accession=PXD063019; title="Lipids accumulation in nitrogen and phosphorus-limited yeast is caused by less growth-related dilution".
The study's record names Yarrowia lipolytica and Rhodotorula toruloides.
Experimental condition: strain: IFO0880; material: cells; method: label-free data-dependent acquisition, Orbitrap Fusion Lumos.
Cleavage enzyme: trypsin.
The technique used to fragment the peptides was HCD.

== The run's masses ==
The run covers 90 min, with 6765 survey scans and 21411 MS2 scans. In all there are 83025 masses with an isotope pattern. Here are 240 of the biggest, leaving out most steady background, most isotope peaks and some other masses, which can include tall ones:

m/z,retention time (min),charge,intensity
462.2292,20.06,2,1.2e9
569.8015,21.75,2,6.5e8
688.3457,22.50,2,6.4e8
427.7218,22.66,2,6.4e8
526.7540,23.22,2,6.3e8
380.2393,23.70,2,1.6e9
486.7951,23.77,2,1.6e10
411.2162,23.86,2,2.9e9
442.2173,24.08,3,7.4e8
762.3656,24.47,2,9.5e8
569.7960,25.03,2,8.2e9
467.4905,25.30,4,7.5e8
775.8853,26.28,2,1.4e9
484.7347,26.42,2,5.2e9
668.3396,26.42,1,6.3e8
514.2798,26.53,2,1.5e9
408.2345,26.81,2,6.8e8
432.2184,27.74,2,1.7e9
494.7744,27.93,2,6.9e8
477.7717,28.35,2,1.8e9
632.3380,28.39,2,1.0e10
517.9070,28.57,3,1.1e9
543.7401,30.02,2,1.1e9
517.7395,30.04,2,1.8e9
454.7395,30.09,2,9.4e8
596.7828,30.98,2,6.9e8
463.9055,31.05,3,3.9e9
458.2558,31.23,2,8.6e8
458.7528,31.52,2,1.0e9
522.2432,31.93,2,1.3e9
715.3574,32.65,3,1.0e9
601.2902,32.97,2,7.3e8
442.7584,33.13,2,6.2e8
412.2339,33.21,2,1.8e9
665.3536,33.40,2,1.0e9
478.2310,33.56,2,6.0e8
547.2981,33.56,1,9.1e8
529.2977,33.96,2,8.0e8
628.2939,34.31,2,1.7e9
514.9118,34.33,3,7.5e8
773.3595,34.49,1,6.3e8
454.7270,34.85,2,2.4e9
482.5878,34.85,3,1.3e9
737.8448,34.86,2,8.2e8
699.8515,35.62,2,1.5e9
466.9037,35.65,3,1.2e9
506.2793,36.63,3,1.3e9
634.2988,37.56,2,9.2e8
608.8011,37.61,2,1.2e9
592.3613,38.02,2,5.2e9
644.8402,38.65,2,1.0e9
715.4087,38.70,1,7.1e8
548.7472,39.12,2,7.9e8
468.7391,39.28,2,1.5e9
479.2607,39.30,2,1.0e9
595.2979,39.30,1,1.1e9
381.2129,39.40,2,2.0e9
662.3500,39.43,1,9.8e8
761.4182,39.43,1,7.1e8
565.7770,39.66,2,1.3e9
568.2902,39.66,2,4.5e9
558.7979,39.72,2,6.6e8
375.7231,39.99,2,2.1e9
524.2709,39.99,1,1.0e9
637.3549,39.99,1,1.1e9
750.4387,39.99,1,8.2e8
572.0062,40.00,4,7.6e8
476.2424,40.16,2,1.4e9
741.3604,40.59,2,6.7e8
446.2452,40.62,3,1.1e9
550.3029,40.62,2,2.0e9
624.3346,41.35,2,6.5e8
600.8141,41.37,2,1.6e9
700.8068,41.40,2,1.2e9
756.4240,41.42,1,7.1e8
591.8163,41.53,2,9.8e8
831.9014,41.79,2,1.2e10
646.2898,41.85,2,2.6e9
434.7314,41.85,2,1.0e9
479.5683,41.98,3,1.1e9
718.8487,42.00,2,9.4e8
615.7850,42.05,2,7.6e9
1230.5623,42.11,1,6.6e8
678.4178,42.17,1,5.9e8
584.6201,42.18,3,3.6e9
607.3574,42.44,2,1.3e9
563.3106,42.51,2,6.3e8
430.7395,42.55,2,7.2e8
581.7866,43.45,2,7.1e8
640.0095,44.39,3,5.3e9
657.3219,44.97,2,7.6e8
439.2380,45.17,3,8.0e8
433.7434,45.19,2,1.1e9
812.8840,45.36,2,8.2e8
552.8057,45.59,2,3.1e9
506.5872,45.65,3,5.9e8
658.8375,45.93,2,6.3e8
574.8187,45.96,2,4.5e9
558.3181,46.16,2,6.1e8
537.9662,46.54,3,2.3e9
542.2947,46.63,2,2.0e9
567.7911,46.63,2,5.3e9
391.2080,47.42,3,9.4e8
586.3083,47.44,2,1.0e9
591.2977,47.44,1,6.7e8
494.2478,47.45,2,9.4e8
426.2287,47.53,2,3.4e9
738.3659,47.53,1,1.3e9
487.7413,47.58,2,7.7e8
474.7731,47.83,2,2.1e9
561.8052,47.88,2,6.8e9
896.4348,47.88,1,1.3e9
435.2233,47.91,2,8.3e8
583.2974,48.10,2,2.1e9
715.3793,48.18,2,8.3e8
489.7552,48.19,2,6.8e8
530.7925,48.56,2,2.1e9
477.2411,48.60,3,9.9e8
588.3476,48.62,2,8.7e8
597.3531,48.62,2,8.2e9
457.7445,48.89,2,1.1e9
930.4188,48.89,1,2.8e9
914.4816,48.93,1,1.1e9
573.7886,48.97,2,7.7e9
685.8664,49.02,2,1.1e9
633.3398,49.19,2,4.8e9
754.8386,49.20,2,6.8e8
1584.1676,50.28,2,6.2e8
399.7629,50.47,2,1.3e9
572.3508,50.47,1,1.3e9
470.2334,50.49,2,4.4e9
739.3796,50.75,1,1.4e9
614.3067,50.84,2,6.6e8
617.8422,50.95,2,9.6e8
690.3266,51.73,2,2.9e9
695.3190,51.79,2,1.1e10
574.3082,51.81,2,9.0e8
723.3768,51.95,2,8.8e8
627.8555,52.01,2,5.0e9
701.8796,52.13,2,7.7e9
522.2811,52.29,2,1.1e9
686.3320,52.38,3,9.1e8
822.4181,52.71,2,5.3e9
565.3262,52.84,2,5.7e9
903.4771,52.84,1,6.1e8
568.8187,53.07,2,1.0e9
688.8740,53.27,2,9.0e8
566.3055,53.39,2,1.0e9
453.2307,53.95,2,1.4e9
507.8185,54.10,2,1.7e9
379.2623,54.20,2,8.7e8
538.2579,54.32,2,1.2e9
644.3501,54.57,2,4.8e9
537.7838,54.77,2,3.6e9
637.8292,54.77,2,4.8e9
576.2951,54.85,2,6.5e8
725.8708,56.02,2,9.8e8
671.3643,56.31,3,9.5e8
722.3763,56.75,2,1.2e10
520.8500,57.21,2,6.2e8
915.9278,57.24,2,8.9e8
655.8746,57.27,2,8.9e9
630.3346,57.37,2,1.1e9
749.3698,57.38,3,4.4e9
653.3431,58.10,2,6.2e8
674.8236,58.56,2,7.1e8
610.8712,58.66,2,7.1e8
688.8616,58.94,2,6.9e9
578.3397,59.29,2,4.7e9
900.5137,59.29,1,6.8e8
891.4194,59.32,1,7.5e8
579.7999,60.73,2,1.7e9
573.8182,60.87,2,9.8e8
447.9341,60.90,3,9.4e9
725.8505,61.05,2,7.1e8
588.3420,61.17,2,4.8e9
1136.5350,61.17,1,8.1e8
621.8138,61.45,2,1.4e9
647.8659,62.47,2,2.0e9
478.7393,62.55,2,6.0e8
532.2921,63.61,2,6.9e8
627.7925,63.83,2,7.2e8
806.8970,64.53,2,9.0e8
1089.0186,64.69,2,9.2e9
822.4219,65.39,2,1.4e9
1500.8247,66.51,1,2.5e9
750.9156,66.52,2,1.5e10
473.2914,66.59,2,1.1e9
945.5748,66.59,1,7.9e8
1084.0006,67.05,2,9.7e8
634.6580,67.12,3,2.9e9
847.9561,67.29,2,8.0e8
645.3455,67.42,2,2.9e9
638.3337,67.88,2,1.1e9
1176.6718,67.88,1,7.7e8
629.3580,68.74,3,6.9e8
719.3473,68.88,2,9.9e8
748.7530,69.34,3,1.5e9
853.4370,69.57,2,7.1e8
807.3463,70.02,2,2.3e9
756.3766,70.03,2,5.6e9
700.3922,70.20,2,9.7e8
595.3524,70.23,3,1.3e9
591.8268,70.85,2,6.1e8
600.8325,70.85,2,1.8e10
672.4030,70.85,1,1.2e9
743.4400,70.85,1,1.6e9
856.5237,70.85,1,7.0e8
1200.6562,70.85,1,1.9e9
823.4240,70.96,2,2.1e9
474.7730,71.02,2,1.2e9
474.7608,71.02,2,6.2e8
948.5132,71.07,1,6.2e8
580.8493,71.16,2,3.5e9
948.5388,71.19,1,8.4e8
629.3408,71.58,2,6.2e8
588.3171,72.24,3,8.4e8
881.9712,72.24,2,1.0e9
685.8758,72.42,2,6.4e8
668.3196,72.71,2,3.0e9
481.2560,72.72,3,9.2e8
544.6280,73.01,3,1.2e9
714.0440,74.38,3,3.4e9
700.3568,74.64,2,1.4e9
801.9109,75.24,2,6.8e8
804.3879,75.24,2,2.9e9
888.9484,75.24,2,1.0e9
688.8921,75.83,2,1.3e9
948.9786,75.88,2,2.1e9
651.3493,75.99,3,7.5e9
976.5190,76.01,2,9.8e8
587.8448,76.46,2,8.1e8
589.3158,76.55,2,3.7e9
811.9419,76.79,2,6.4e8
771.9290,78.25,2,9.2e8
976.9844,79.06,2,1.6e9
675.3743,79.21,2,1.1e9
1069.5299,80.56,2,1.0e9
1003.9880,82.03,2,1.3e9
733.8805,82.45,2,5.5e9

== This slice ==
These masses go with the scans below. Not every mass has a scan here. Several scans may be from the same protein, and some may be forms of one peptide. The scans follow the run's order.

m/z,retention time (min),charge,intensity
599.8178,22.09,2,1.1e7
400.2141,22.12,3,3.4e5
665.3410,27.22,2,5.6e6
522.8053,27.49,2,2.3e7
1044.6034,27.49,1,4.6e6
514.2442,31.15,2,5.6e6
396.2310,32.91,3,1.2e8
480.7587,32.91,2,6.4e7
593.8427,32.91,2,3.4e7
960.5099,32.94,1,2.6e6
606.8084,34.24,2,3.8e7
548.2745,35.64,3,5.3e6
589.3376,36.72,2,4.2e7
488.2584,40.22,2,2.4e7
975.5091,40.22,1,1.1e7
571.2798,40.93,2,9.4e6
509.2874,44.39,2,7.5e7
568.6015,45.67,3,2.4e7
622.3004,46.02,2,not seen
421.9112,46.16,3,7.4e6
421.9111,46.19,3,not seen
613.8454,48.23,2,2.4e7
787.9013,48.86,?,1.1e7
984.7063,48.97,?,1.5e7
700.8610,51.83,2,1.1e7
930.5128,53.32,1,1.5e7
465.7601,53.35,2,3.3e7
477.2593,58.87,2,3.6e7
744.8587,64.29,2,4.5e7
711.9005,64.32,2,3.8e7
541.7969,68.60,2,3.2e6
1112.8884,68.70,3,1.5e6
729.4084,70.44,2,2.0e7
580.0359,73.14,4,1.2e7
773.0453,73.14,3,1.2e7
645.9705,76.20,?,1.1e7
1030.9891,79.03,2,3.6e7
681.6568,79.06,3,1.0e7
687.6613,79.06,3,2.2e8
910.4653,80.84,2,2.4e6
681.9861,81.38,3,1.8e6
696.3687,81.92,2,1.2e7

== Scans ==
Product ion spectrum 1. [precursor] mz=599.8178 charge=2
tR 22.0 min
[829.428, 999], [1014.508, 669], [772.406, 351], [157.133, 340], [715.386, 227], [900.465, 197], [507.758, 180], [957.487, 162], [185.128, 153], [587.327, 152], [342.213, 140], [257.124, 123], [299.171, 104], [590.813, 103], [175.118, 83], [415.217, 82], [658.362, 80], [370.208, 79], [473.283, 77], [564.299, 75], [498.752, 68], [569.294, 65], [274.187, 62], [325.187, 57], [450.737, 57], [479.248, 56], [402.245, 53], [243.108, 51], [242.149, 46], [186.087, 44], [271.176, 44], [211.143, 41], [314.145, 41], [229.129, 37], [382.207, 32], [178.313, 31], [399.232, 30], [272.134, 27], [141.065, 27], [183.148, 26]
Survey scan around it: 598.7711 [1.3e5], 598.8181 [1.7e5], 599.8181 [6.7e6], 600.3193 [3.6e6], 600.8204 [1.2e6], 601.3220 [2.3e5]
First choice: ALGGAGGGANAQVR (99%)
Peak assignments: 157.133 a2, 175.118 y1, 185.128 b2, 186.087 int(AN), 242.149 b3, 243.108 int(GAN), 257.124 int(ANA), 271.176 a4, 274.187 y2, 299.171 b4, 314.145 int(NAQ), 342.213 a5, 370.208 b5, 402.245 y3, 415.217 y9++, 450.737 y10++, 473.283 y4, 479.248 y11++, 507.758 y12++, 564.299 y13++, 587.327 y5, 590.813 prec-H2O++, 658.362 y6, 715.386 y7, 772.406 y8, 829.428 y9, 900.465 y10, 957.487 y11, 1014.508 y12

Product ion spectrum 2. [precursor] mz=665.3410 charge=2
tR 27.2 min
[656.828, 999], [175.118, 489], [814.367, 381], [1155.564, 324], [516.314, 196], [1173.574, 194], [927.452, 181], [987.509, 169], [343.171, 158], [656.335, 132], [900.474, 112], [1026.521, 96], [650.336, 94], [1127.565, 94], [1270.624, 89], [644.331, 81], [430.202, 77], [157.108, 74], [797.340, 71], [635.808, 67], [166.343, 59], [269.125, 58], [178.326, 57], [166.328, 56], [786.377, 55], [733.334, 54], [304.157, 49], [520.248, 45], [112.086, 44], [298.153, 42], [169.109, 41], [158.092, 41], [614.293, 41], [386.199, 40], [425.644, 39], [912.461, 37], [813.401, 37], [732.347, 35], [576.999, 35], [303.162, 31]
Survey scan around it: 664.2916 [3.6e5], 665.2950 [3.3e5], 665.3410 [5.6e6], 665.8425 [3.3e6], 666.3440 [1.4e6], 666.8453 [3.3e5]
First choice: RGESPSAEIVER (99%)
Peak assignments: 112.086 Imm-R-NH3, 157.108 y1-H2O, 158.092 y1-NH3, 175.118 y1, 304.157 y2, 343.171 b3, 386.199 y3-NH3, 430.202 b4, 516.314 y4, 614.293 b6, 656.335 prec-H2O++, 656.828 prec-NH3++, 786.377 a8, 797.340 b8-NH3, 814.367 b8, 900.474 y8, 927.452 b9, 987.509 y9, 1026.521 b10, 1127.565 a11, 1155.564 b11, 1173.574 y11

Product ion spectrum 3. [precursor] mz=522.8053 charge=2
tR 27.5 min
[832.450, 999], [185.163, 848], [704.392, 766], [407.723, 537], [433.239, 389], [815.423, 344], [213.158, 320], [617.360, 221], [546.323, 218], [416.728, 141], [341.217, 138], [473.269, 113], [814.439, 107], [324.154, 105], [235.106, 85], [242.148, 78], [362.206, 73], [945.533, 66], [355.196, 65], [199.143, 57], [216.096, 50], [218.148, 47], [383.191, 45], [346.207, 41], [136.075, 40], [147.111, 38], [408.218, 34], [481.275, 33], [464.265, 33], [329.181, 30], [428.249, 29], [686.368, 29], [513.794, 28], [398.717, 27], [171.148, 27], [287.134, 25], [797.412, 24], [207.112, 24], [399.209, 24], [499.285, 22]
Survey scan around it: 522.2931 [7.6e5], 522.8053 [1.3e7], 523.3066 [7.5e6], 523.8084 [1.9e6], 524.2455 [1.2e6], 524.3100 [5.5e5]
First choice: VIQSAISQAK (99%)
Peak assignments: 147.111 y1, 185.163 a2, 213.158 b2, 216.096 int(QS), 218.148 y2, 242.148 int(IQ), 287.134 int(QSA), 329.181 y3-NH3, 341.217 b3, 346.207 y3, 407.723 y8-H2O++, 408.218 y8-NH3++, 416.728 y8++, 428.249 b4, 433.239 y4, 464.265 y9-H2O++, 473.269 y9++, 481.275 b5-H2O, 499.285 b5, 513.794 prec-H2O++, 546.323 y5, 617.360 y6, 704.392 y7, 814.439 y8-H2O, 815.423 y8-NH3, 832.450 y8, 945.533 y9

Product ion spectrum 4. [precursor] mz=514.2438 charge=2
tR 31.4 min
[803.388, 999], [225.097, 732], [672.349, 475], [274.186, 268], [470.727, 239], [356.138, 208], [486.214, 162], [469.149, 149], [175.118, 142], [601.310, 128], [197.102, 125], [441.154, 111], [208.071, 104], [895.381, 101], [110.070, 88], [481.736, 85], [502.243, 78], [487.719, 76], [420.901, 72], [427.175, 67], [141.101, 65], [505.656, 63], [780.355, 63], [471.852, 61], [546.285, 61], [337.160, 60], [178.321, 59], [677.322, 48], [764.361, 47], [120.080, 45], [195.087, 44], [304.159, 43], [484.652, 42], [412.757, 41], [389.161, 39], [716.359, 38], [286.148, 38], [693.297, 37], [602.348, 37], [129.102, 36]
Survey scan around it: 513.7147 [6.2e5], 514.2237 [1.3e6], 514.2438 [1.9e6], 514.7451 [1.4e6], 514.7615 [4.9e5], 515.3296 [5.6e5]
First choice: SHMAVVC(+125.05)R (99%)
Peak assignments: 110.070 Imm-H, 175.118 y1, 197.102 a2, 225.097 b2, 356.138 b3, 427.175 b4, 470.727 y7++, 502.243 y3, 601.310 y4, 672.349 y5, 803.388 y6

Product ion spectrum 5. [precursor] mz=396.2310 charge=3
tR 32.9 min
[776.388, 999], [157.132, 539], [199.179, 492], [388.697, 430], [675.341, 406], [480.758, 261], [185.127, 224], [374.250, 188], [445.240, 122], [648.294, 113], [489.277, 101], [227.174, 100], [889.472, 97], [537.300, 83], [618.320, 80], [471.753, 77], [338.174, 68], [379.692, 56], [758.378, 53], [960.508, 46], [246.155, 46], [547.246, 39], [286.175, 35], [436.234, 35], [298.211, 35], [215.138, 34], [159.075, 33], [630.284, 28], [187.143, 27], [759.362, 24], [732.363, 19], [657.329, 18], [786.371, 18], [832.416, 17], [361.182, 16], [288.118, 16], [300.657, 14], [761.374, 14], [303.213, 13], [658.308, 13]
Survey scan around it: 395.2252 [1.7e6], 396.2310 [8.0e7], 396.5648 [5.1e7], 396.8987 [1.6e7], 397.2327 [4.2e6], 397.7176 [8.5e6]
First choice: IIAITGEDARK (99%)
Peak assignments: 157.132 int(IA-CO), 159.075 int(TG), 185.127 int(IA), 187.143 int(IT-CO), 199.179 a2, 215.138 int(IT), 227.174 b2, 286.175 int(AIT), 288.118 int(TGE), 298.211 b3, 300.657 y5-H2O++, 303.213 y2, 338.174 y6++, 374.250 y3, 379.692 y7-H2O++, 388.697 y7++, 436.234 y8-H2O++, 445.240 y8++, 471.753 y9-H2O++, 480.758 y9++, 489.277 y4, 537.300 y10++, 618.320 y5, 657.329 y6-H2O, 658.308 y6-NH3, 675.341 y6, 758.378 y7-H2O, 759.362 y7-NH3, 776.388 y7, 889.472 y8, 960.508 y9

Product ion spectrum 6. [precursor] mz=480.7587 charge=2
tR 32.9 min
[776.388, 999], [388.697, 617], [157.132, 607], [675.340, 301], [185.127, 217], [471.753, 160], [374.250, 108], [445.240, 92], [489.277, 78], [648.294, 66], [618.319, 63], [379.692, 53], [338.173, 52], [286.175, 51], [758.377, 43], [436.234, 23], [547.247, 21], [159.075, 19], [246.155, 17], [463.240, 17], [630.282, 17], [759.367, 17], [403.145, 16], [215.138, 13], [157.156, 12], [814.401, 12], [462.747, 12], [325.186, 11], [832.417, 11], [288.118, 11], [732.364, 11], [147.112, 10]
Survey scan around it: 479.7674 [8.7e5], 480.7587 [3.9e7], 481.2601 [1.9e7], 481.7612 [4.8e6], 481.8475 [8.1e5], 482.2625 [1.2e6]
Compared with scan 5, this peptide measures about 226.17 Da lighter. The two peak together, so the shorter may have broken off the longer in the ion source. Shared peaks include that scan's y3, y4, y5, y6, y6++, y7, y7++ and y8++.
First choice: AITGEDARK (99%)
Peak assignments: 147.112 y1, 157.132 a2, 159.075 int(TG), 185.127 b2, 215.138 int(IT), 286.175 b3, 288.118 int(TGE), 325.186 b4-H2O, 338.173 y6++, 374.250 y3, 379.692 y7-H2O++, 388.697 y7++, 403.145 int(TGED), 436.234 y8-H2O++, 445.240 y8++, 471.753 prec-H2O++, 489.277 y4, 618.319 y5, 675.340 y6, 758.377 y7-H2O, 759.367 y7-NH3, 776.388 y7, 814.401 b8

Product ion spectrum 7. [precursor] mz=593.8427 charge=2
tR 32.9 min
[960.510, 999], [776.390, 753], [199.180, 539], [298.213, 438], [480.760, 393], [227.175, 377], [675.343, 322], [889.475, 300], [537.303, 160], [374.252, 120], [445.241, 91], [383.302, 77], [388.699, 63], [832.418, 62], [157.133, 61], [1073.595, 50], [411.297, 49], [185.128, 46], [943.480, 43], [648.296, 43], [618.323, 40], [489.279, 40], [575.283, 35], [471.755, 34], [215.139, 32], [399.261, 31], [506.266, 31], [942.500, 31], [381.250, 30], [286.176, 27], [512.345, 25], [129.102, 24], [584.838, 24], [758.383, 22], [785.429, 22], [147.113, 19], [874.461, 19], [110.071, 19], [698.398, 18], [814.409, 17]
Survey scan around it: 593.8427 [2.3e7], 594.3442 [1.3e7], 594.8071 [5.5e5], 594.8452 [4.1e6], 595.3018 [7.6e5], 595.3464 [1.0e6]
The same neutral mass as scan 5, at another charge and at about the same time. Shared peaks include scan 5's y6, y7, y7++, y8, y8++, y9, y9++ and y10++.
First choice: IIAITGEDARK (99%)
Peak assignments: 129.102 y1-H2O, 147.113 y1, 157.133 int(IA-CO), 185.128 int(IA), 199.180 a2, 215.139 int(IT), 227.175 b2, 286.176 int(AIT), 298.213 b3, 374.252 y3, 383.302 a4, 388.699 y7++, 399.261 int(IAIT), 411.297 b4, 445.241 y8++, 471.755 y9-H2O++, 480.760 y9++, 489.279 y4, 512.345 b5, 537.303 y10++, 584.838 prec-H2O++, 618.323 y5, 675.343 y6, 758.383 y7-H2O, 776.390 y7, 889.475 y8, 942.500 y9-H2O, 943.480 y9-NH3, 960.510 y9, 1073.595 y10

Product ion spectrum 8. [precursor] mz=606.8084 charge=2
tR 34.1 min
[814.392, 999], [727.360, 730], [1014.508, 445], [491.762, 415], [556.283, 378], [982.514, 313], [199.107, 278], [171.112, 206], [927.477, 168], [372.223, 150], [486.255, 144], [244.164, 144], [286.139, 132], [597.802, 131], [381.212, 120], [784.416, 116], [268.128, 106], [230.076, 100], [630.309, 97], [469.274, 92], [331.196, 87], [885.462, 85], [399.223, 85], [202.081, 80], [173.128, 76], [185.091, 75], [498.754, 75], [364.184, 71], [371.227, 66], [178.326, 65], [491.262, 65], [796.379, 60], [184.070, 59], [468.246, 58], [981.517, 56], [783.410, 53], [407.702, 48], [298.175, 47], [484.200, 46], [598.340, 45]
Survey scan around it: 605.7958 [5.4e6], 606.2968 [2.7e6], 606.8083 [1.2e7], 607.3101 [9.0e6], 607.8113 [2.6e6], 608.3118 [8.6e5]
First choice: TPSISPPSDSPK (99%)
Peak assignments: 171.112 a2, 185.091 int(PS), 199.107 b2, 244.164 y2, 268.128 b3-H2O, 286.139 b3, 298.175 int(PSI), 331.196 y3, 364.184 y7++, 371.227 a4, 381.212 b4-H2O, 399.223 b4, 407.702 y8++, 468.246 b5-H2O, 484.200 int(PPSDS), 486.255 b5, 498.754 y10-H2O++, 556.283 y11++, 597.802 prec-H2O++, 630.309 y6, 727.360 y7, 796.379 y8-H2O, 814.392 y8, 927.477 y9, 1014.508 y10

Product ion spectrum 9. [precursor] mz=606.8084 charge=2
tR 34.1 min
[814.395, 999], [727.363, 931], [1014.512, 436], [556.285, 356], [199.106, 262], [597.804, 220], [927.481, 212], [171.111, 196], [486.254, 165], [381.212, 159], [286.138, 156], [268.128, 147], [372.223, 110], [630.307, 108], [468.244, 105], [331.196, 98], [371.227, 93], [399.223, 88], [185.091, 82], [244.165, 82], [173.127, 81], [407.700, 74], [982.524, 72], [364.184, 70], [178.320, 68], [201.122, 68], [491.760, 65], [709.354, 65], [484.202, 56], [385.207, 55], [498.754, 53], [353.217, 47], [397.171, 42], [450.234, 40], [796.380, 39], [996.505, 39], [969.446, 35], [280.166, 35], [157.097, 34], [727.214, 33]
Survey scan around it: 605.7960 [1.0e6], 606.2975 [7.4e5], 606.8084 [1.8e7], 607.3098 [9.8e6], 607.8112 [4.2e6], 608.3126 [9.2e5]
The same precursor as scan 8 and at about the same time. The peaks in common include that scan's y6, y7, y7++, y8, y8++, y9, y10 and y11++.
First choice: TPSISPPSDSPK (99%)
Peak assignments: 157.097 int(PS-CO), 171.111 a2, 173.127 int(SI-CO), 185.091 int(PS), 199.106 b2, 201.122 int(SI), 244.165 y2, 268.128 b3-H2O, 286.138 b3, 331.196 y3, 364.184 y7++, 371.227 a4, 381.212 b4-H2O, 385.207 int(PSIS), 397.171 int(PPSD), 399.223 b4, 407.700 y8++, 468.244 b5-H2O, 484.202 int(PPSDS), 486.254 b5, 498.754 y10-H2O++, 556.285 y11++, 597.804 prec-H2O++, 630.307 y6, 709.354 y7-H2O, 727.363 y7, 796.380 y8-H2O, 814.395 y8, 927.481 y9, 969.446 b10, 996.505 y10-H2O, 1014.512 y10

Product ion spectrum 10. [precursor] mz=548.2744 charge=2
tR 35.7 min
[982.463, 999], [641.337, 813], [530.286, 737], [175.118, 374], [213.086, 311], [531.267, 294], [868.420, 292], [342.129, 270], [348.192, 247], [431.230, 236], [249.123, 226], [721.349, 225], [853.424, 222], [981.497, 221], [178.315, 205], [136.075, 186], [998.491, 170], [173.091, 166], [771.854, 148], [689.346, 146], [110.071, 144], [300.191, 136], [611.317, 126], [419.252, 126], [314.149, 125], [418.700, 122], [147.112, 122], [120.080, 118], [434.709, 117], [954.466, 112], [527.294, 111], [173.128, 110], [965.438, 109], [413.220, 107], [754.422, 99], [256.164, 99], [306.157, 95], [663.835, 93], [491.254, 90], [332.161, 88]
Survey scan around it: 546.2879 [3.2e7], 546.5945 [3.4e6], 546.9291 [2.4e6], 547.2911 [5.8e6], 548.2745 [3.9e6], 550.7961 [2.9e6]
First choice: not identified

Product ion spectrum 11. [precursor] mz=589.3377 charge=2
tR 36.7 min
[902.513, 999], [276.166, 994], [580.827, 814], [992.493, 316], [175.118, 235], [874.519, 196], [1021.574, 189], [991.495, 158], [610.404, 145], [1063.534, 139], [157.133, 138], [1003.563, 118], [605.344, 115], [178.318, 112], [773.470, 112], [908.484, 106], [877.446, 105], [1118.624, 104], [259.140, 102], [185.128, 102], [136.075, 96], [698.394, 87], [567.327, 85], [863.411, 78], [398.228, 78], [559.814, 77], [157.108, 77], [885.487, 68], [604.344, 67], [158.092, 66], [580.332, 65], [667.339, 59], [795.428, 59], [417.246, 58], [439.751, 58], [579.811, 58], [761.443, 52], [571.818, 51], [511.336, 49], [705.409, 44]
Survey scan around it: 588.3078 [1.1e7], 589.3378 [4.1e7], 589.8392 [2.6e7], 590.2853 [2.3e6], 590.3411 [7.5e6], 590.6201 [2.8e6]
First choice: RLLQVYETR (99%)
Peak assignments: 136.075 Imm-Y, 157.108 y1-H2O, 158.092 y1-NH3, 175.118 y1, 259.140 y2-NH3, 276.166 y2, 511.336 b4, 580.332 prec-H2O++, 580.827 prec-NH3++, 610.404 b5, 667.339 y5, 773.470 b6, 874.519 a7, 885.487 b7-NH3, 902.513 b7, 908.484 y7, 1003.563 b8, 1021.574 y8

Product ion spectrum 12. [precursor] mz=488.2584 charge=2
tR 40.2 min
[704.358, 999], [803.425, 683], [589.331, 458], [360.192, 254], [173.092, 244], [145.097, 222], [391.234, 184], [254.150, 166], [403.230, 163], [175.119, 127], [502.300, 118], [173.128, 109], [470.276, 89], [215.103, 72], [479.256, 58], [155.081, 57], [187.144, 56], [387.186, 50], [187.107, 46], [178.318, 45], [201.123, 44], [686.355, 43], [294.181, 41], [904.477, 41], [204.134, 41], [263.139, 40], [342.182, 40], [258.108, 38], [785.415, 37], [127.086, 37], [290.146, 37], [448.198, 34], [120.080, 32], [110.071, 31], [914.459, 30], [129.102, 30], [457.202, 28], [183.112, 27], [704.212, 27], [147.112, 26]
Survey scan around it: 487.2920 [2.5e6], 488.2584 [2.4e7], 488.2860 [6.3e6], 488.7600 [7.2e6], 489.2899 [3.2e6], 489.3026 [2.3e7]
First choice: ATVDSVLDR (99%)
Peak assignments: 145.097 a2, 155.081 b2-H2O, 173.092 b2, 173.128 int(TV-CO), 175.119 y1, 183.112 int(TV-H2O), 187.107 int(SV), 201.123 int(TV), 215.103 int(VD), 254.150 b3-H2O, 290.146 y2, 387.186 b4, 403.230 y3, 479.256 prec-H2O++, 502.300 y4, 589.331 y5, 704.358 y6, 785.415 y7-H2O, 803.425 y7, 904.477 y8

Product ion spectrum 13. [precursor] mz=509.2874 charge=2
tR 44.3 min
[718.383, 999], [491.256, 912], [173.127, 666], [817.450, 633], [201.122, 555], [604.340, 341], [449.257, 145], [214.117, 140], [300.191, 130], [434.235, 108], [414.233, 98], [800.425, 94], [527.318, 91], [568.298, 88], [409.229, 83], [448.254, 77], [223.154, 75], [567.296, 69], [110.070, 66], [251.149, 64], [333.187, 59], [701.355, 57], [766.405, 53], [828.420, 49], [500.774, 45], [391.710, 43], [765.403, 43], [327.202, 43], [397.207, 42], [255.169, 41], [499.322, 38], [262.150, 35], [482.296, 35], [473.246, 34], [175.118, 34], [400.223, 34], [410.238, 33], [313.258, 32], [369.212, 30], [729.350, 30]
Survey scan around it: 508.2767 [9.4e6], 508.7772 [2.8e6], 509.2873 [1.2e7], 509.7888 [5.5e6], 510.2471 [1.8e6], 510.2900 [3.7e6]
First choice: SLVNLGTASR (99%)
Peak assignments: 173.127 a2, 175.118 y1, 201.122 b2, 214.117 int(VN), 262.150 y2, 300.191 b3, 327.202 int(LVN), 333.187 y3, 397.207 b4-NH3, 400.223 y8-H2O++, 409.229 y8++, 414.233 b4, 434.235 y4, 473.246 y5-H2O, 491.256 y5, 499.322 a5, 500.774 prec-NH3++, 527.318 b5, 604.340 y6, 701.355 y7-NH3, 718.383 y7, 800.425 y8-NH3, 817.450 y8

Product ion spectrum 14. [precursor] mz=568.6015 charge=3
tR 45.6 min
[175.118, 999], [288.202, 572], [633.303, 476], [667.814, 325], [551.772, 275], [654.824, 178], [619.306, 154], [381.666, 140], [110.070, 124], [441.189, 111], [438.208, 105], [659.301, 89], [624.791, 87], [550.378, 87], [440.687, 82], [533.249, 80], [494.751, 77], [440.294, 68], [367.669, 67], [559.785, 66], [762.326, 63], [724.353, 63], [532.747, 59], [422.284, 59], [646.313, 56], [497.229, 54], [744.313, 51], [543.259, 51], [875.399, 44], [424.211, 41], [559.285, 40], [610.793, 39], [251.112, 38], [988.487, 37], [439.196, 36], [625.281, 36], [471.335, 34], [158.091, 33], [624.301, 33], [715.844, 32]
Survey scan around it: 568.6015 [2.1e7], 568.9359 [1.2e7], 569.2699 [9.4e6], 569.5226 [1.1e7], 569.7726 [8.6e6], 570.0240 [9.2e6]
First choice: NNHTGTHILNYC(+47.98)LR (90%)
Peak assignments: 110.070 Imm-H, 158.091 y1-NH3, 175.118 y1, 288.202 y2, 381.666 b7++, 438.208 b8++, 439.196 y3, 494.751 b9++, 543.259 b10-NH3++, 551.772 b10++, 610.793 y10-NH3++, 619.306 y10++, 624.301 b11-H2O++, 624.791 b11-NH3++, 633.303 b11++, 744.313 b7-H2O, 762.326 b7, 875.399 b8, 988.487 b9

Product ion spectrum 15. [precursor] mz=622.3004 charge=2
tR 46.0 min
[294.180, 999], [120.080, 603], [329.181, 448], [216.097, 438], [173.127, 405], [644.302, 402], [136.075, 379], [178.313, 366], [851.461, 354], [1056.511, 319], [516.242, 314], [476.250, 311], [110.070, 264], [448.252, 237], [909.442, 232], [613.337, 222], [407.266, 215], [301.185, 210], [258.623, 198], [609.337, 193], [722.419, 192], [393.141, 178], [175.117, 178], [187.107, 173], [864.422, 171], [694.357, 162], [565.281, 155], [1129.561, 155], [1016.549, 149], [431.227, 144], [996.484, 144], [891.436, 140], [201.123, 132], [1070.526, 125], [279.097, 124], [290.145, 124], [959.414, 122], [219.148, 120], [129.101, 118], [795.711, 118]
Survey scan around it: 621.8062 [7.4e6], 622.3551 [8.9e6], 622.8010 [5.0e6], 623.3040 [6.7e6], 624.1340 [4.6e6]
First choice: none found

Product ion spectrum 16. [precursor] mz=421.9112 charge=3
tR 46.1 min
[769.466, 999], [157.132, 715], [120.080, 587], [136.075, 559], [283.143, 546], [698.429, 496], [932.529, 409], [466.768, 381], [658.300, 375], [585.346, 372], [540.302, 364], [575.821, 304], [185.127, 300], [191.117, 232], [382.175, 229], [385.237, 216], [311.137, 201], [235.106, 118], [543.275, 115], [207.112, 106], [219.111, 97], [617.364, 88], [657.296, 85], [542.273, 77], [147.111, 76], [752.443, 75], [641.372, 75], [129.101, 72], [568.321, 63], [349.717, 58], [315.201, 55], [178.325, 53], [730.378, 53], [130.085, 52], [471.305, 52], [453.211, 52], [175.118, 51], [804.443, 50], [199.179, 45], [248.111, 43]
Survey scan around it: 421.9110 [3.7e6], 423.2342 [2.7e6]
First choice: LAFYAINRPAK (99%)
Peak assignments: 120.080 Imm-F, 129.101 y1-H2O, 130.085 y1-NH3, 136.075 Imm-Y, 147.111 y1, 157.132 a2, 185.127 b2, 191.117 int(AF-CO), 207.112 int(YA-CO), 219.111 int(AF), 235.106 int(YA), 283.143 int(FY-CO), 311.137 int(FY), 315.201 y3, 349.717 y6++, 382.175 int(AFY), 385.237 y7++, 453.211 int(AFYA), 466.768 y8++, 471.305 y4, 540.302 y9++, 568.321 y5-NH3, 575.821 y10++, 585.346 y5, 698.429 y6, 752.443 y7-NH3, 769.466 y7, 932.529 y8

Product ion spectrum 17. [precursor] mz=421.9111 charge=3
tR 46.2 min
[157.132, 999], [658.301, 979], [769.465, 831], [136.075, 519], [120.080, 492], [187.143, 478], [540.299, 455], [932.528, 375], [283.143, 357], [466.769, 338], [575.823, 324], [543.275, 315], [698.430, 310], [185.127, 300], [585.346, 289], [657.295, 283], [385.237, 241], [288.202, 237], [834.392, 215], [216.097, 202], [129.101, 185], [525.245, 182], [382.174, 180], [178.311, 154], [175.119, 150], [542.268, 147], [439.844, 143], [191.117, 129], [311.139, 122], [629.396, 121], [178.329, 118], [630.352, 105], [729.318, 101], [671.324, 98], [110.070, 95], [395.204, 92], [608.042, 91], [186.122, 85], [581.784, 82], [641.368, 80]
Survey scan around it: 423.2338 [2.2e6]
The same precursor as scan 16 and at about the same time. Recurring here: that scan's y5, y6, y7, y7++, y8, y8++, y9++ and y10++.
First choice: LAFYAINRPAK (99%)
Peak assignments: 120.080 Imm-F, 129.101 y1-H2O, 136.075 Imm-Y, 157.132 a2, 185.127 b2, 283.143 int(FY-CO), 311.139 int(FY), 382.174 int(AFY), 385.237 y7++, 466.769 y8++, 540.299 y9++, 575.823 y10++, 585.346 y5, 698.430 y6, 769.465 y7, 932.528 y8

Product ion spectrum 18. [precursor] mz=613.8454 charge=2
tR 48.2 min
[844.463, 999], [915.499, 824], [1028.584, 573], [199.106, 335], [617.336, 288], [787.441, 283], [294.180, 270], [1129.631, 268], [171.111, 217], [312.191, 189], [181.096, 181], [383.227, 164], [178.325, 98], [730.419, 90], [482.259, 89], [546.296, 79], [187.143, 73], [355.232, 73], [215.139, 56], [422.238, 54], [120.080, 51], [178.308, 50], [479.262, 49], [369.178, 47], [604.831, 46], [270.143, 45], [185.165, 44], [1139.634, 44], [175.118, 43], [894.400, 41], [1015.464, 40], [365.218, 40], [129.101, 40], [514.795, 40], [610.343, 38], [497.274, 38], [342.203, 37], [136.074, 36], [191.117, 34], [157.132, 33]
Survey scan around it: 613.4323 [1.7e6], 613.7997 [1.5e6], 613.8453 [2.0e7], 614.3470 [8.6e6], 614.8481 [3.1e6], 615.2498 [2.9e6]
First choice: PTLAGGIANTVGR (99%)
Peak assignments: 171.111 a2, 175.118 y1, 181.096 b2-H2O, 187.143 int(TL-CO), 199.106 b2, 215.139 int(TL), 294.180 b3-H2O, 312.191 b3, 355.232 a4, 365.218 b4-H2O, 383.227 b4, 422.238 b5-H2O, 479.262 b6-H2O, 497.274 b6, 514.795 y11++, 546.296 y5, 617.336 y6, 730.419 y7, 787.441 y8, 844.463 y9, 915.499 y10, 1028.584 y11, 1129.631 y12

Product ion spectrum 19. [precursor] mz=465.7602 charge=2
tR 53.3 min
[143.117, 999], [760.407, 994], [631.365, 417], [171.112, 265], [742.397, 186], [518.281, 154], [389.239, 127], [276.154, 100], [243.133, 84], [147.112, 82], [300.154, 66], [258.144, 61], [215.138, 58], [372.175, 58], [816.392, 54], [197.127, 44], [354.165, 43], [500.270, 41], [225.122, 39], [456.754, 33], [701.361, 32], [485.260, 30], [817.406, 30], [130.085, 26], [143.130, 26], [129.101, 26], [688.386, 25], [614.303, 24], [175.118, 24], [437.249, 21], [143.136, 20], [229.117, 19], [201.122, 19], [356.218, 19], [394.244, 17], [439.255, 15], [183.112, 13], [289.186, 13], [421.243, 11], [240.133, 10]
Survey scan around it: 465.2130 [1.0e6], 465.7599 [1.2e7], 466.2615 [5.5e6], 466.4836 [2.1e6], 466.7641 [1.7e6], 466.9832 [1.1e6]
First choice: GLELELEK (99%)
Peak assignments: 129.101 y1-H2O, 130.085 y1-NH3, 143.117 a2, 147.112 y1, 171.112 b2, 215.138 int(LE-CO), 225.122 int(LE-H2O), 243.133 int(LE), 258.144 y2-H2O, 276.154 y2, 300.154 b3, 354.165 int(ELE-H2O), 356.218 int(LEL), 372.175 int(ELE), 389.239 y3, 437.249 y7++, 456.754 prec-H2O++, 485.260 int(LELE), 500.270 y4-H2O, 518.281 y4, 631.365 y5, 742.397 y6-H2O, 760.407 y6

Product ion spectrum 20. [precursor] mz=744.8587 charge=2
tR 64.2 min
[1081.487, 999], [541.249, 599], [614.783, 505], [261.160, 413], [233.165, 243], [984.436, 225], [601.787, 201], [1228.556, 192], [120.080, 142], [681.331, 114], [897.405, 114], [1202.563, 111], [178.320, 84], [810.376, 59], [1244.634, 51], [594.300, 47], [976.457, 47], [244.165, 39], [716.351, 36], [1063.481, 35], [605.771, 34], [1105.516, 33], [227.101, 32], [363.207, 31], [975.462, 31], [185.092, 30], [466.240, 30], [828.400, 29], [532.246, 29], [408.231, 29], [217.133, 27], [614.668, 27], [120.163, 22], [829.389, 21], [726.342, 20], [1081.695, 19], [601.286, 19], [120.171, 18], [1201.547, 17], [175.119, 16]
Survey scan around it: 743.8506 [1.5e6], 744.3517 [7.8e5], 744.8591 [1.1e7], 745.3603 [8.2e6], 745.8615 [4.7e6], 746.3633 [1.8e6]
First choice: LFFPSSESGAGSFR (99%)
Peak assignments: 120.080 Imm-F, 175.119 y1, 185.092 int(PS), 233.165 a2, 261.160 b2, 408.231 b3, 466.240 y4, 532.246 y11-H2O++, 541.249 y11++, 594.300 y6, 614.783 y12++, 681.331 y7, 810.376 y8, 897.405 y9, 984.436 y10, 1063.481 y11-H2O, 1081.487 y11, 1228.556 y12

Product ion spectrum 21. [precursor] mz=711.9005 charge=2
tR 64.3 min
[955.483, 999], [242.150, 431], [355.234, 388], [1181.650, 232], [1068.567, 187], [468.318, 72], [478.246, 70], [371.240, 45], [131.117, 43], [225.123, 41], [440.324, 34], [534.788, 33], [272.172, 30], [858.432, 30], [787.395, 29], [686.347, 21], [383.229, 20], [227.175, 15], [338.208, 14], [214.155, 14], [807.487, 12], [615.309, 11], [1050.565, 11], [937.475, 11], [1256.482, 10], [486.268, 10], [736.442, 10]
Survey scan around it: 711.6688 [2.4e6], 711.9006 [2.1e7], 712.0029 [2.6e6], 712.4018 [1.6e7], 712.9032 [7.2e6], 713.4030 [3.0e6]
First choice: LQILPATAEDVPR (99%)
Peak assignments: 214.155 a2, 225.123 b2-NH3, 227.175 int(IL), 242.150 b2, 272.172 y2, 338.208 b3-NH3, 355.234 b3, 371.240 y3, 383.229 int(LPAT), 440.324 a4, 468.318 b4, 478.246 y9++, 486.268 y4, 534.788 y10++, 615.309 y5, 686.347 y6, 787.395 y7, 858.432 y8, 937.475 y9-H2O, 955.483 y9, 1050.565 y10-H2O, 1068.567 y10, 1181.650 y11

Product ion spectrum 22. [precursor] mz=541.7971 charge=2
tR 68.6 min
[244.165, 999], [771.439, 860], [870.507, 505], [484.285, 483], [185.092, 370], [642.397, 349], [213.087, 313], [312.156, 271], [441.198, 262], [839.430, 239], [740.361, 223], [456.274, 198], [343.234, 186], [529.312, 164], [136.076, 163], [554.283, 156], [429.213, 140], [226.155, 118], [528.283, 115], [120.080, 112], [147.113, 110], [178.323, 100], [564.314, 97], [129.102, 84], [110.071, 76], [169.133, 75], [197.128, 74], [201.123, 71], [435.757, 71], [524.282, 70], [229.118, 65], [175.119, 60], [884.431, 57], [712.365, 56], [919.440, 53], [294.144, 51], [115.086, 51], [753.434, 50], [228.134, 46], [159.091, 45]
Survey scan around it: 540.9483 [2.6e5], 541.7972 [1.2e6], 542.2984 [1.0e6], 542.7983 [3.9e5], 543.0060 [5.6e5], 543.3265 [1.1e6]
First choice: DPVELWVPK (99%)
Peak assignments: 129.102 y1-H2O, 147.113 y1, 159.091 Imm-W, 169.133 int(PV-CO), 185.092 a2, 197.128 int(PV), 201.123 int(VE-CO), 213.087 b2, 226.155 y2-H2O, 229.118 int(VE), 244.165 y2, 294.144 b3-H2O, 312.156 b3, 343.234 y3, 429.213 int(ELW), 435.757 y7++, 441.198 b4, 484.285 y8++, 528.283 int(VELW), 529.312 y4, 554.283 b5, 642.397 y5, 712.365 a6, 740.361 b6, 753.434 y6-H2O, 771.439 y6, 839.430 b7, 870.507 y7

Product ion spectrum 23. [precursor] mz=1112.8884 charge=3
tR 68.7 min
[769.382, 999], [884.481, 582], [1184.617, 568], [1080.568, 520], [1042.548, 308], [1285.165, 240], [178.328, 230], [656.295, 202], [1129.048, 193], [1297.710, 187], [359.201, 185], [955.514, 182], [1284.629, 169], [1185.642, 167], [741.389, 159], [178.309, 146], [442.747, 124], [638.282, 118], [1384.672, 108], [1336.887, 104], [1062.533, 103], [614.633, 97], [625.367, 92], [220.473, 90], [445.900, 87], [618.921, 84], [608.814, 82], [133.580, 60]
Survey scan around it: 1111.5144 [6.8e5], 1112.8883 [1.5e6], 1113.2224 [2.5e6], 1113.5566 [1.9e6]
First choice: HVSSSSAIPTLPSTSASN(+0.98)GDAAIAASAPVSELPSR (90%)
Peak assignments: 359.201 y3, 442.747 y8++, 638.282 b7-H2O, 656.295 b7, 741.389 a8, 769.382 b8, 884.481 y8, 955.514 y9, 1042.548 y10, 1080.568 b11, 1129.048 y24++, 1184.617 y12, 1284.629 y27++, 1297.710 y13

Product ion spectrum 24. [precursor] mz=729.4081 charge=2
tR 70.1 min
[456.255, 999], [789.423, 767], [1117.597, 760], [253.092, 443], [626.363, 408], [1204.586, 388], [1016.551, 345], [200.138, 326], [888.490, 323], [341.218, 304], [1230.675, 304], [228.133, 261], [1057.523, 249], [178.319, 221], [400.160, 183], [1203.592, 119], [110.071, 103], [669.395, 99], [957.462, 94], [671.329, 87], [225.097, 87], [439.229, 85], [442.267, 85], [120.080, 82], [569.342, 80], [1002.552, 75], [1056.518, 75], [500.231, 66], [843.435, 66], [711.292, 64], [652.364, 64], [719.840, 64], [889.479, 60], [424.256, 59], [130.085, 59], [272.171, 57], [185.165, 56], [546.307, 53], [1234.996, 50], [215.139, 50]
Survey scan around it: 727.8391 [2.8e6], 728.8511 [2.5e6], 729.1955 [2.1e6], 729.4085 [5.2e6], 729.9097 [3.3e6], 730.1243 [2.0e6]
First choice: NLLTQVYGLPPSR (99%)
Peak assignments: 200.138 a2, 215.139 int(LT), 228.133 b2, 341.218 b3, 424.256 b4-H2O, 439.229 y4-NH3, 442.267 b4, 456.255 y4, 569.342 y5, 626.363 y6, 652.364 b6-NH3, 669.395 b6, 789.423 y7, 888.490 y8, 889.479 b8, 1002.552 b9, 1016.551 y9, 1117.597 y10, 1230.675 y11

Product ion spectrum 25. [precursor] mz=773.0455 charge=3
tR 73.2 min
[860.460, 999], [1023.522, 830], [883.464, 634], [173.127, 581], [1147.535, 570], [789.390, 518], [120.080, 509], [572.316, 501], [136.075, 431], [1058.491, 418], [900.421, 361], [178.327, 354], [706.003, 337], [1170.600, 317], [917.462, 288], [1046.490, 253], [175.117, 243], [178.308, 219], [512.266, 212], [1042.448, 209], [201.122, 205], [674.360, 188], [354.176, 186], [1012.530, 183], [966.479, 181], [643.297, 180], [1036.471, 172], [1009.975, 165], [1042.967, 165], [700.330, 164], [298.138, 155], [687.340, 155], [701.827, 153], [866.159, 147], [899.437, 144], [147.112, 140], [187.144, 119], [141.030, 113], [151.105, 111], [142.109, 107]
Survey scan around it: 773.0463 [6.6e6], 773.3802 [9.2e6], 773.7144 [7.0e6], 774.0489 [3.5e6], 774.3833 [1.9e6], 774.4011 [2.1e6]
First choice: VRQTFLDYFTEQN(+0.98)GHSFVK (98%)
Peak assignments: 120.080 b2-NH3++, 136.075 Imm-Y, 147.112 y1, 512.266 b8++, 674.360 y6, 789.390 y7, 860.460 b7, 899.437 y8-H2O, 900.421 y8-NH3, 1023.522 b8, 1036.471 b17++, 1046.490 y9, 1147.535 y10, 1170.600 b9

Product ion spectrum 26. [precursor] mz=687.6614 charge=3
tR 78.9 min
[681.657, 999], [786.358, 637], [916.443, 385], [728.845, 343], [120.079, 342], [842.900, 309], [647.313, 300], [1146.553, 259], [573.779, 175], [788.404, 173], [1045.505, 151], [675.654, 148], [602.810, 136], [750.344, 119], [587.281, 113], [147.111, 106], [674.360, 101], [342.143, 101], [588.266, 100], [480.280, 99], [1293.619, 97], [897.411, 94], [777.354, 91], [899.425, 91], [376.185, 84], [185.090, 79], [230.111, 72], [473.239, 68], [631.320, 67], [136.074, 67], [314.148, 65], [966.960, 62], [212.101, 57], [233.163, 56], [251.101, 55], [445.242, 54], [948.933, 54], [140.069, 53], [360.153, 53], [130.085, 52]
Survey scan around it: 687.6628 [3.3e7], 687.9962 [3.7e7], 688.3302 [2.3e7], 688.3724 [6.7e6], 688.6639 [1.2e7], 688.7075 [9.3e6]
First choice: QTFLDYFTEQNGHSFVK (99%)
Peak assignments: 120.079 Imm-F, 130.085 y1-NH3, 136.074 Imm-Y, 147.111 y1, 212.101 b2-H2O, 230.111 b2, 360.153 b3-NH3, 376.185 int(FLD), 473.239 b4-NH3, 480.280 y4, 573.779 y10++, 587.281 b5-H2O, 588.266 b5-NH3, 647.313 y11++, 674.360 y6, 681.657 prec-H2O+++, 728.845 y12++, 750.344 b6-H2O, 777.354 y13-H2O++, 786.358 y13++, 788.404 y7, 842.900 y14++, 897.411 b7-H2O, 948.933 b16-H2O++, 966.960 y16++, 1045.505 y9, 1146.553 y10, 1293.619 y11

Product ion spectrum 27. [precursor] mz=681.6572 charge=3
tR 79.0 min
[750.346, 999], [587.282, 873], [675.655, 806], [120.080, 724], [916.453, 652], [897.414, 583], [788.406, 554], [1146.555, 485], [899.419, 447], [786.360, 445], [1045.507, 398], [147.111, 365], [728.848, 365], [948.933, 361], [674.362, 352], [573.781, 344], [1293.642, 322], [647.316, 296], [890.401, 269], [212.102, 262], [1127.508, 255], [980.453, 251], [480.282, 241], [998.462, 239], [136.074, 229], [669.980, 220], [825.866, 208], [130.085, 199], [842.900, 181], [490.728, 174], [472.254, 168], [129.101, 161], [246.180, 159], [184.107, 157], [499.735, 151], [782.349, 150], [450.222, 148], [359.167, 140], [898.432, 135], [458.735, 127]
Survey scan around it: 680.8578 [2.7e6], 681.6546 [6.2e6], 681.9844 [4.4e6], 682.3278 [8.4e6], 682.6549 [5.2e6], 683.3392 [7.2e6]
Relative to scan 26, the neutral mass is about 18.01 Da lighter. Recurring here: scan 26's y7, y9, y10, y10++, y11++, y12++, y13++ and y14++. Moved by the same mass: that scan's b2 to 212.102.
First choice: QT(-18.01)FLDYFTEQNGHSFVK (85%)
Peak assignments: 120.080 Imm-F, 129.101 y1-H2O, 130.085 y1-NH3, 136.074 Imm-Y, 147.111 y1, 184.107 a2, 212.102 b2, 246.180 y2, 359.167 b3, 450.222 y8-NH3++, 458.735 y8++, 472.254 b4, 480.282 y4, 573.781 y10++, 587.282 b5, 647.316 y11++, 674.362 y6, 675.655 prec-H2O+++, 728.848 y12++, 750.346 b6, 782.349 b13++, 786.360 y13++, 788.406 y7, 825.866 b14++, 842.900 y14++, 897.414 b7, 948.933 b16++, 980.453 b8-H2O, 998.462 b8, 1045.507 y9, 1127.508 b9, 1146.555 y10

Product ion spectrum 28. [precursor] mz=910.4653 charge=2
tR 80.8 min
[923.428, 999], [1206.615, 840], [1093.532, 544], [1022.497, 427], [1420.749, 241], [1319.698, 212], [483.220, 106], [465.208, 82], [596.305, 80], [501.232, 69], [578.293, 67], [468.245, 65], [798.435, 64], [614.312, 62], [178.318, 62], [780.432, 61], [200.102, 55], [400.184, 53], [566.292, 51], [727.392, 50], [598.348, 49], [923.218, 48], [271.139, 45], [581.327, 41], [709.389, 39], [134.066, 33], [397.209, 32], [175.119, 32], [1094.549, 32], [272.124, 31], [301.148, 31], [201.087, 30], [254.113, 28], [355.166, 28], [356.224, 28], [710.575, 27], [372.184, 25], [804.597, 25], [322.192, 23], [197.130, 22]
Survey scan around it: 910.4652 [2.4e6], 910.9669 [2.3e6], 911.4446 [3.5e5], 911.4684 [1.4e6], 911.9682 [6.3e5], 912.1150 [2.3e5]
First choice: EAAQTILAVPMEVYER (99%)
Peak assignments: 175.119 y1, 197.130 int(VP), 200.102 int(AQ), 201.087 b2, 254.113 b3-H2O, 271.139 int(AAQ), 272.124 b3, 301.148 int(AQT), 400.184 b4, 483.220 b5-H2O, 501.232 b5, 566.292 y4, 596.305 b6-H2O, 614.312 b6, 709.389 b7-H2O, 727.392 b7, 780.432 b8-H2O, 798.435 b8, 923.428 y7, 1022.497 y8, 1093.532 y9, 1206.615 y10, 1319.698 y11, 1420.749 y12

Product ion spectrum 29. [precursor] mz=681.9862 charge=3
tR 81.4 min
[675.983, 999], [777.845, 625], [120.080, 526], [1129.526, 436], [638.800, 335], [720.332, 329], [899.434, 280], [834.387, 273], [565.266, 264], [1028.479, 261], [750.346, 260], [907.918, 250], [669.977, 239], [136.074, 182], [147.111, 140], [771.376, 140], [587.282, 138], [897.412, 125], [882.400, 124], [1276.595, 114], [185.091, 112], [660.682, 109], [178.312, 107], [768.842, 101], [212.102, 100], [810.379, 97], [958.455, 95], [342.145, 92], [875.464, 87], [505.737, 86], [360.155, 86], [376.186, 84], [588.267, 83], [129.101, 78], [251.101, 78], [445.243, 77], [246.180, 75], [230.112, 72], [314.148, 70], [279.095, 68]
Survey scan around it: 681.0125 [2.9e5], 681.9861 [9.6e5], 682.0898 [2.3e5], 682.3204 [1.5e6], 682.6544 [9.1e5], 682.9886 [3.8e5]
Relative to scan 26, the neutral mass is about 17.03 Da lighter. Shared peaks include that scan's b2 and y1. Shifted by that mass, divided by the ion's charge: that scan's y7 to 771.376, y9 to 1028.479, y10 to 1129.526, y10++ to 565.266, y11 to 1276.595.
First choice: QTFLDYFTEQN(-17.03)GHSFVK (60%); QTFLDYFTEQ(-17.03)NGHSFVK (5%)
Peak assignments, taking the likeliest candidate: 120.080 Imm-F, 129.101 y1-H2O, 136.074 Imm-Y, 147.111 y1, 212.102 b2-H2O, 230.112 b2, 246.180 y2, 251.101 int(DY-CO), 279.095 int(DY), 360.155 b3-NH3, 376.186 int(FLD), 505.737 y9-H2O++, 565.266 y10++, 587.282 b5-H2O, 588.267 b5-NH3, 638.800 y11++, 675.983 prec-H2O+++, 720.332 y12++, 750.346 b6-H2O, 768.842 y13-H2O++, 771.376 y7, 777.845 y13++, 834.387 y14++, 897.412 b7-H2O, 899.434 y8, 907.918 y15++, 1028.479 y9, 1129.526 y10, 1276.595 y11

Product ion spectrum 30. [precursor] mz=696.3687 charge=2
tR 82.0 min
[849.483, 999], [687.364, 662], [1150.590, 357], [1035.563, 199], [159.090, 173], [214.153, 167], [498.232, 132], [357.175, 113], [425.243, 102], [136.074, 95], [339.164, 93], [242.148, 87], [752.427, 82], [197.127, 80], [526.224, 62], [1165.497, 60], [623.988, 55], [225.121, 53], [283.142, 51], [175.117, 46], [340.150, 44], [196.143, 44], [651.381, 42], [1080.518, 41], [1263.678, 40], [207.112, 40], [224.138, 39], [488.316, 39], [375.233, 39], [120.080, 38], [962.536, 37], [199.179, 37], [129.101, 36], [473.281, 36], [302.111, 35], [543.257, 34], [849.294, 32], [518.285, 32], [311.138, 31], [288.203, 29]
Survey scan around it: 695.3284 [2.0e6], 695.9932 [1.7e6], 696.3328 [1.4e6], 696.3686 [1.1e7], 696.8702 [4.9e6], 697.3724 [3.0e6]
First choice: QLDWPTYLSLR (99%)
Peak assignments: 136.074 Imm-Y, 159.090 Imm-W, 175.117 y1, 214.153 a2, 224.138 b2-H2O, 225.121 b2-NH3, 242.148 b2, 288.203 y2, 302.111 int(DW), 339.164 b3-H2O, 340.150 b3-NH3, 357.175 b3, 375.233 y3, 425.243 y7++, 488.316 y4, 518.285 y8++, 526.224 b4-NH3, 543.257 b4, 651.381 y5, 687.364 prec-H2O++, 752.427 y6, 849.483 y7, 1035.563 y8, 1150.590 y9, 1263.678 y10

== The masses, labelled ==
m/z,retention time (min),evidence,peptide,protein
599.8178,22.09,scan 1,ALGGAGGGANAQVR,BY PROTMAP: gi|472587362|gb|EMS24861.1| cellular morphogenesis-related protein [Rhodosporidium toruloides NP11] gi|647401291|emb|CDR47422.1| RHTO0S14e03532g1_1 [Rhodosporidium toruloides] (A0A0K3CAP3)
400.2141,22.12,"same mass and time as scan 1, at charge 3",ALGGAGGGANAQVR,BY PROTMAP: gi|472587362|gb|EMS24861.1| cellular morphogenesis-related protein [Rhodosporidium toruloides NP11] gi|647401291|emb|CDR47422.1| RHTO0S14e03532g1_1 [Rhodosporidium toruloides] (A0A0K3CAP3)
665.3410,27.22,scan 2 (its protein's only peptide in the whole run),RGESPSAEIVER,BY PROTMAP: gi|342321207|gb|EGU13142.1| Mitochondrial outer membrane protein IML2 [Rhodotorula glutinis ATCC 204091] (A0A0K3CM87) (rests on one peptide)
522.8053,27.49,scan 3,VIQSAISQAK,Alanine--tRNA ligase (A0A0K3C8S3)
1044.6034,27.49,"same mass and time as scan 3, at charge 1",VIQSAISQAK,Alanine--tRNA ligase (A0A0K3C8S3)
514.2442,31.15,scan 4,SHMAVVC(+125.05)R,FGENESH: predicted gene_6.475 protein (A0A0K3CGH3)
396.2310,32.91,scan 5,IIAITGEDARK,Alanine--tRNA ligase (A0A0K3C8S3)
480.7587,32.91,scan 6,AITGEDARK,Alanine--tRNA ligase (A0A0K3C8S3)
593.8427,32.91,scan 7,IIAITGEDARK,Alanine--tRNA ligase (A0A0K3C8S3)
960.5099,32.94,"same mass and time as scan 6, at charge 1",AITGEDARK,Alanine--tRNA ligase (A0A0K3C8S3)
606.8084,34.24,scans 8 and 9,TPSISPPSDSPK,BY PROTMAP: gi|472587362|gb|EMS24861.1| cellular morphogenesis-related protein [Rhodosporidium toruloides NP11] gi|647401291|emb|CDR47422.1| RHTO0S14e03532g1_1 [Rhodosporidium toruloides] (A0A0K3CAP3)
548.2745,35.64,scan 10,unknown,-
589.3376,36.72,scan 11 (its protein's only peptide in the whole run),RLLQVYETR,RHTO0S16e04676g1_1 (A0A061BK09) (rests on one peptide)
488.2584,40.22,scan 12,ATVDSVLDR,BY PROTMAP: gi|472587362|gb|EMS24861.1| cellular morphogenesis-related protein [Rhodosporidium toruloides NP11] gi|647401291|emb|CDR47422.1| RHTO0S14e03532g1_1 [Rhodosporidium toruloides] (A0A0K3CAP3)
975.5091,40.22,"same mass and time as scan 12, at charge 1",ATVDSVLDR,BY PROTMAP: gi|472587362|gb|EMS24861.1| cellular morphogenesis-related protein [Rhodosporidium toruloides NP11] gi|647401291|emb|CDR47422.1| RHTO0S14e03532g1_1 [Rhodosporidium toruloides] (A0A0K3CAP3)
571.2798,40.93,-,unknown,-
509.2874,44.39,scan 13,SLVNLGTASR,BY PROTMAP: gi|472587362|gb|EMS24861.1| cellular morphogenesis-related protein [Rhodosporidium toruloides NP11] gi|647401291|emb|CDR47422.1| RHTO0S14e03532g1_1 [Rhodosporidium toruloides] (A0A0K3CAP3)
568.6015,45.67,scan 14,NNHTGTHILNYC(+47.98)LR,Alanine--tRNA ligase (A0A0K3C8S3)
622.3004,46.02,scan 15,unknown,-
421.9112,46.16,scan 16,LAFYAINRPAK,BY PROTMAP: gi|472587362|gb|EMS24861.1| cellular morphogenesis-related protein [Rhodosporidium toruloides NP11] gi|647401291|emb|CDR47422.1| RHTO0S14e03532g1_1 [Rhodosporidium toruloides] (A0A0K3CAP3)
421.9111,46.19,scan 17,LAFYAINRPAK,BY PROTMAP: gi|472587362|gb|EMS24861.1| cellular morphogenesis-related protein [Rhodosporidium toruloides NP11] gi|647401291|emb|CDR47422.1| RHTO0S14e03532g1_1 [Rhodosporidium toruloides] (A0A0K3CAP3)
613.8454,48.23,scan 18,PTLAGGIANTVGR,FGENESH: predicted gene_6.475 protein (A0A0K3CGH3)
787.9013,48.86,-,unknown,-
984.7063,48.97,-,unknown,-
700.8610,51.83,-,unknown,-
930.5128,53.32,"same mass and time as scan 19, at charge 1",GLELELEK,Acyl-CoA N-acyltransferase (A0A0K3CAZ7)
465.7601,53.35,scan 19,GLELELEK,Acyl-CoA N-acyltransferase (A0A0K3CAZ7)
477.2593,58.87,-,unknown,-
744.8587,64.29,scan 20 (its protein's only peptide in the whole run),LFFPSSESGAGSFR,Uncharacterized protein (A0A0K3C6B4) (rests on one peptide)
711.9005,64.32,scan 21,LQILPATAEDVPR,Acyl-CoA N-acyltransferase (A0A0K3CAZ7)
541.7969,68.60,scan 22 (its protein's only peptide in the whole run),DPVELWVPK,RHTO0S24e02168g1_1 (A0A061BGY6) (rests on one peptide)
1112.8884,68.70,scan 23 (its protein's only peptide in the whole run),HVSSSSAIPTLPSTSASN(+0.98)GDAAIAASAPVSELPSR,BY PROTMAP: gi|342321207|gb|EGU13142.1| Mitochondrial outer membrane protein IML2 [Rhodotorula glutinis ATCC 204091] (A0A0K3CM87) (rests on one peptide)
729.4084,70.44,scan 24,NLLTQVYGLPPSR,Alanine--tRNA ligase (A0A0K3C8S3)
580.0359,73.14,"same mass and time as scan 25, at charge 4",VRQTFLDYFTEQN(+0.98)GHSFVK,Alanine--tRNA ligase (A0A0K3C8S3)
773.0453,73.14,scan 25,VRQTFLDYFTEQN(+0.98)GHSFVK,Alanine--tRNA ligase (A0A0K3C8S3)
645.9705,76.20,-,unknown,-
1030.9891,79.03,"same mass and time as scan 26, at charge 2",QTFLDYFTEQNGHSFVK,Alanine--tRNA ligase (A0A0K3C8S3)
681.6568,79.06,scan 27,QT(-18.01)FLDYFTEQNGHSFVK,Alanine--tRNA ligase (A0A0K3C8S3)
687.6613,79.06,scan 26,QTFLDYFTEQNGHSFVK,Alanine--tRNA ligase (A0A0K3C8S3)
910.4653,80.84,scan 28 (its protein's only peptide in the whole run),EAAQTILAVPMEVYER,Autophagy-related protein 2 (A0A0K3CC23) (rests on one peptide)
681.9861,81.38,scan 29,QTFLDYFTEQN(-17.03)GHSFVK (uncertain),"Alanine--tRNA ligase (A0A0K3C8S3), if the peptide is right"
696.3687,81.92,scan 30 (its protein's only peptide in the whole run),QLDWPTYLSLR,Presequence translocated-associated motor subunit PAM17 (A0A511KN05) (rests on one peptide)

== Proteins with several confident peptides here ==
- Scans 1, 8, 9, 12, 13, 16 and 17: 5 peptides of BY PROTMAP: gi|472587362|gb|EMS24861.1| cellular morphogenesis-related protein [Rhodosporidium toruloides NP11] gi|647401291|emb|CDR47422.1| RHTO0S14e03532g1_1 [Rhodosporidium toruloides] (FGENESH: predicted gene_2.645, A0A0K3CAP3). These scans cover residues 39-49, 118-131, 264-275, 954-963 and 1065-1073 of its 1095 residues.
- Scans 2 and 23: 2 peptides of BY PROTMAP: gi|342321207|gb|EGU13142.1| Mitochondrial outer membrane protein IML2 [Rhodotorula glutinis ATCC 204091] (FGENESH: predicted gene_12.109, A0A0K3CM87). These scans cover residues 203-237 and 478-489 of its 775 residues.
- Scans 3, 5, 6, 7, 14, 24, 25, 26 and 27: 7 peptides of Alanine--tRNA ligase (FGENESH: predicted gene_2.62, A0A0K3C8S3). These scans cover residues 16-34, 127-139, 604-617, 754-764 and 867-876 of its 957 residues. Scan 29 may belong here too.
- Scans 4 and 18: 2 peptides of FGENESH: predicted gene_6.475 protein (FGENESH: predicted gene_6.475, A0A0K3CGH3). These scans cover residues 433-440 and 620-632 of its 1634 residues.
- Scans 19 and 21: 2 peptides of Acyl-CoA N-acyltransferase (FGENESH: predicted gene_3.32, A0A0K3CAZ7). These scans cover residues 2-14 and 278-285 of its 402 residues.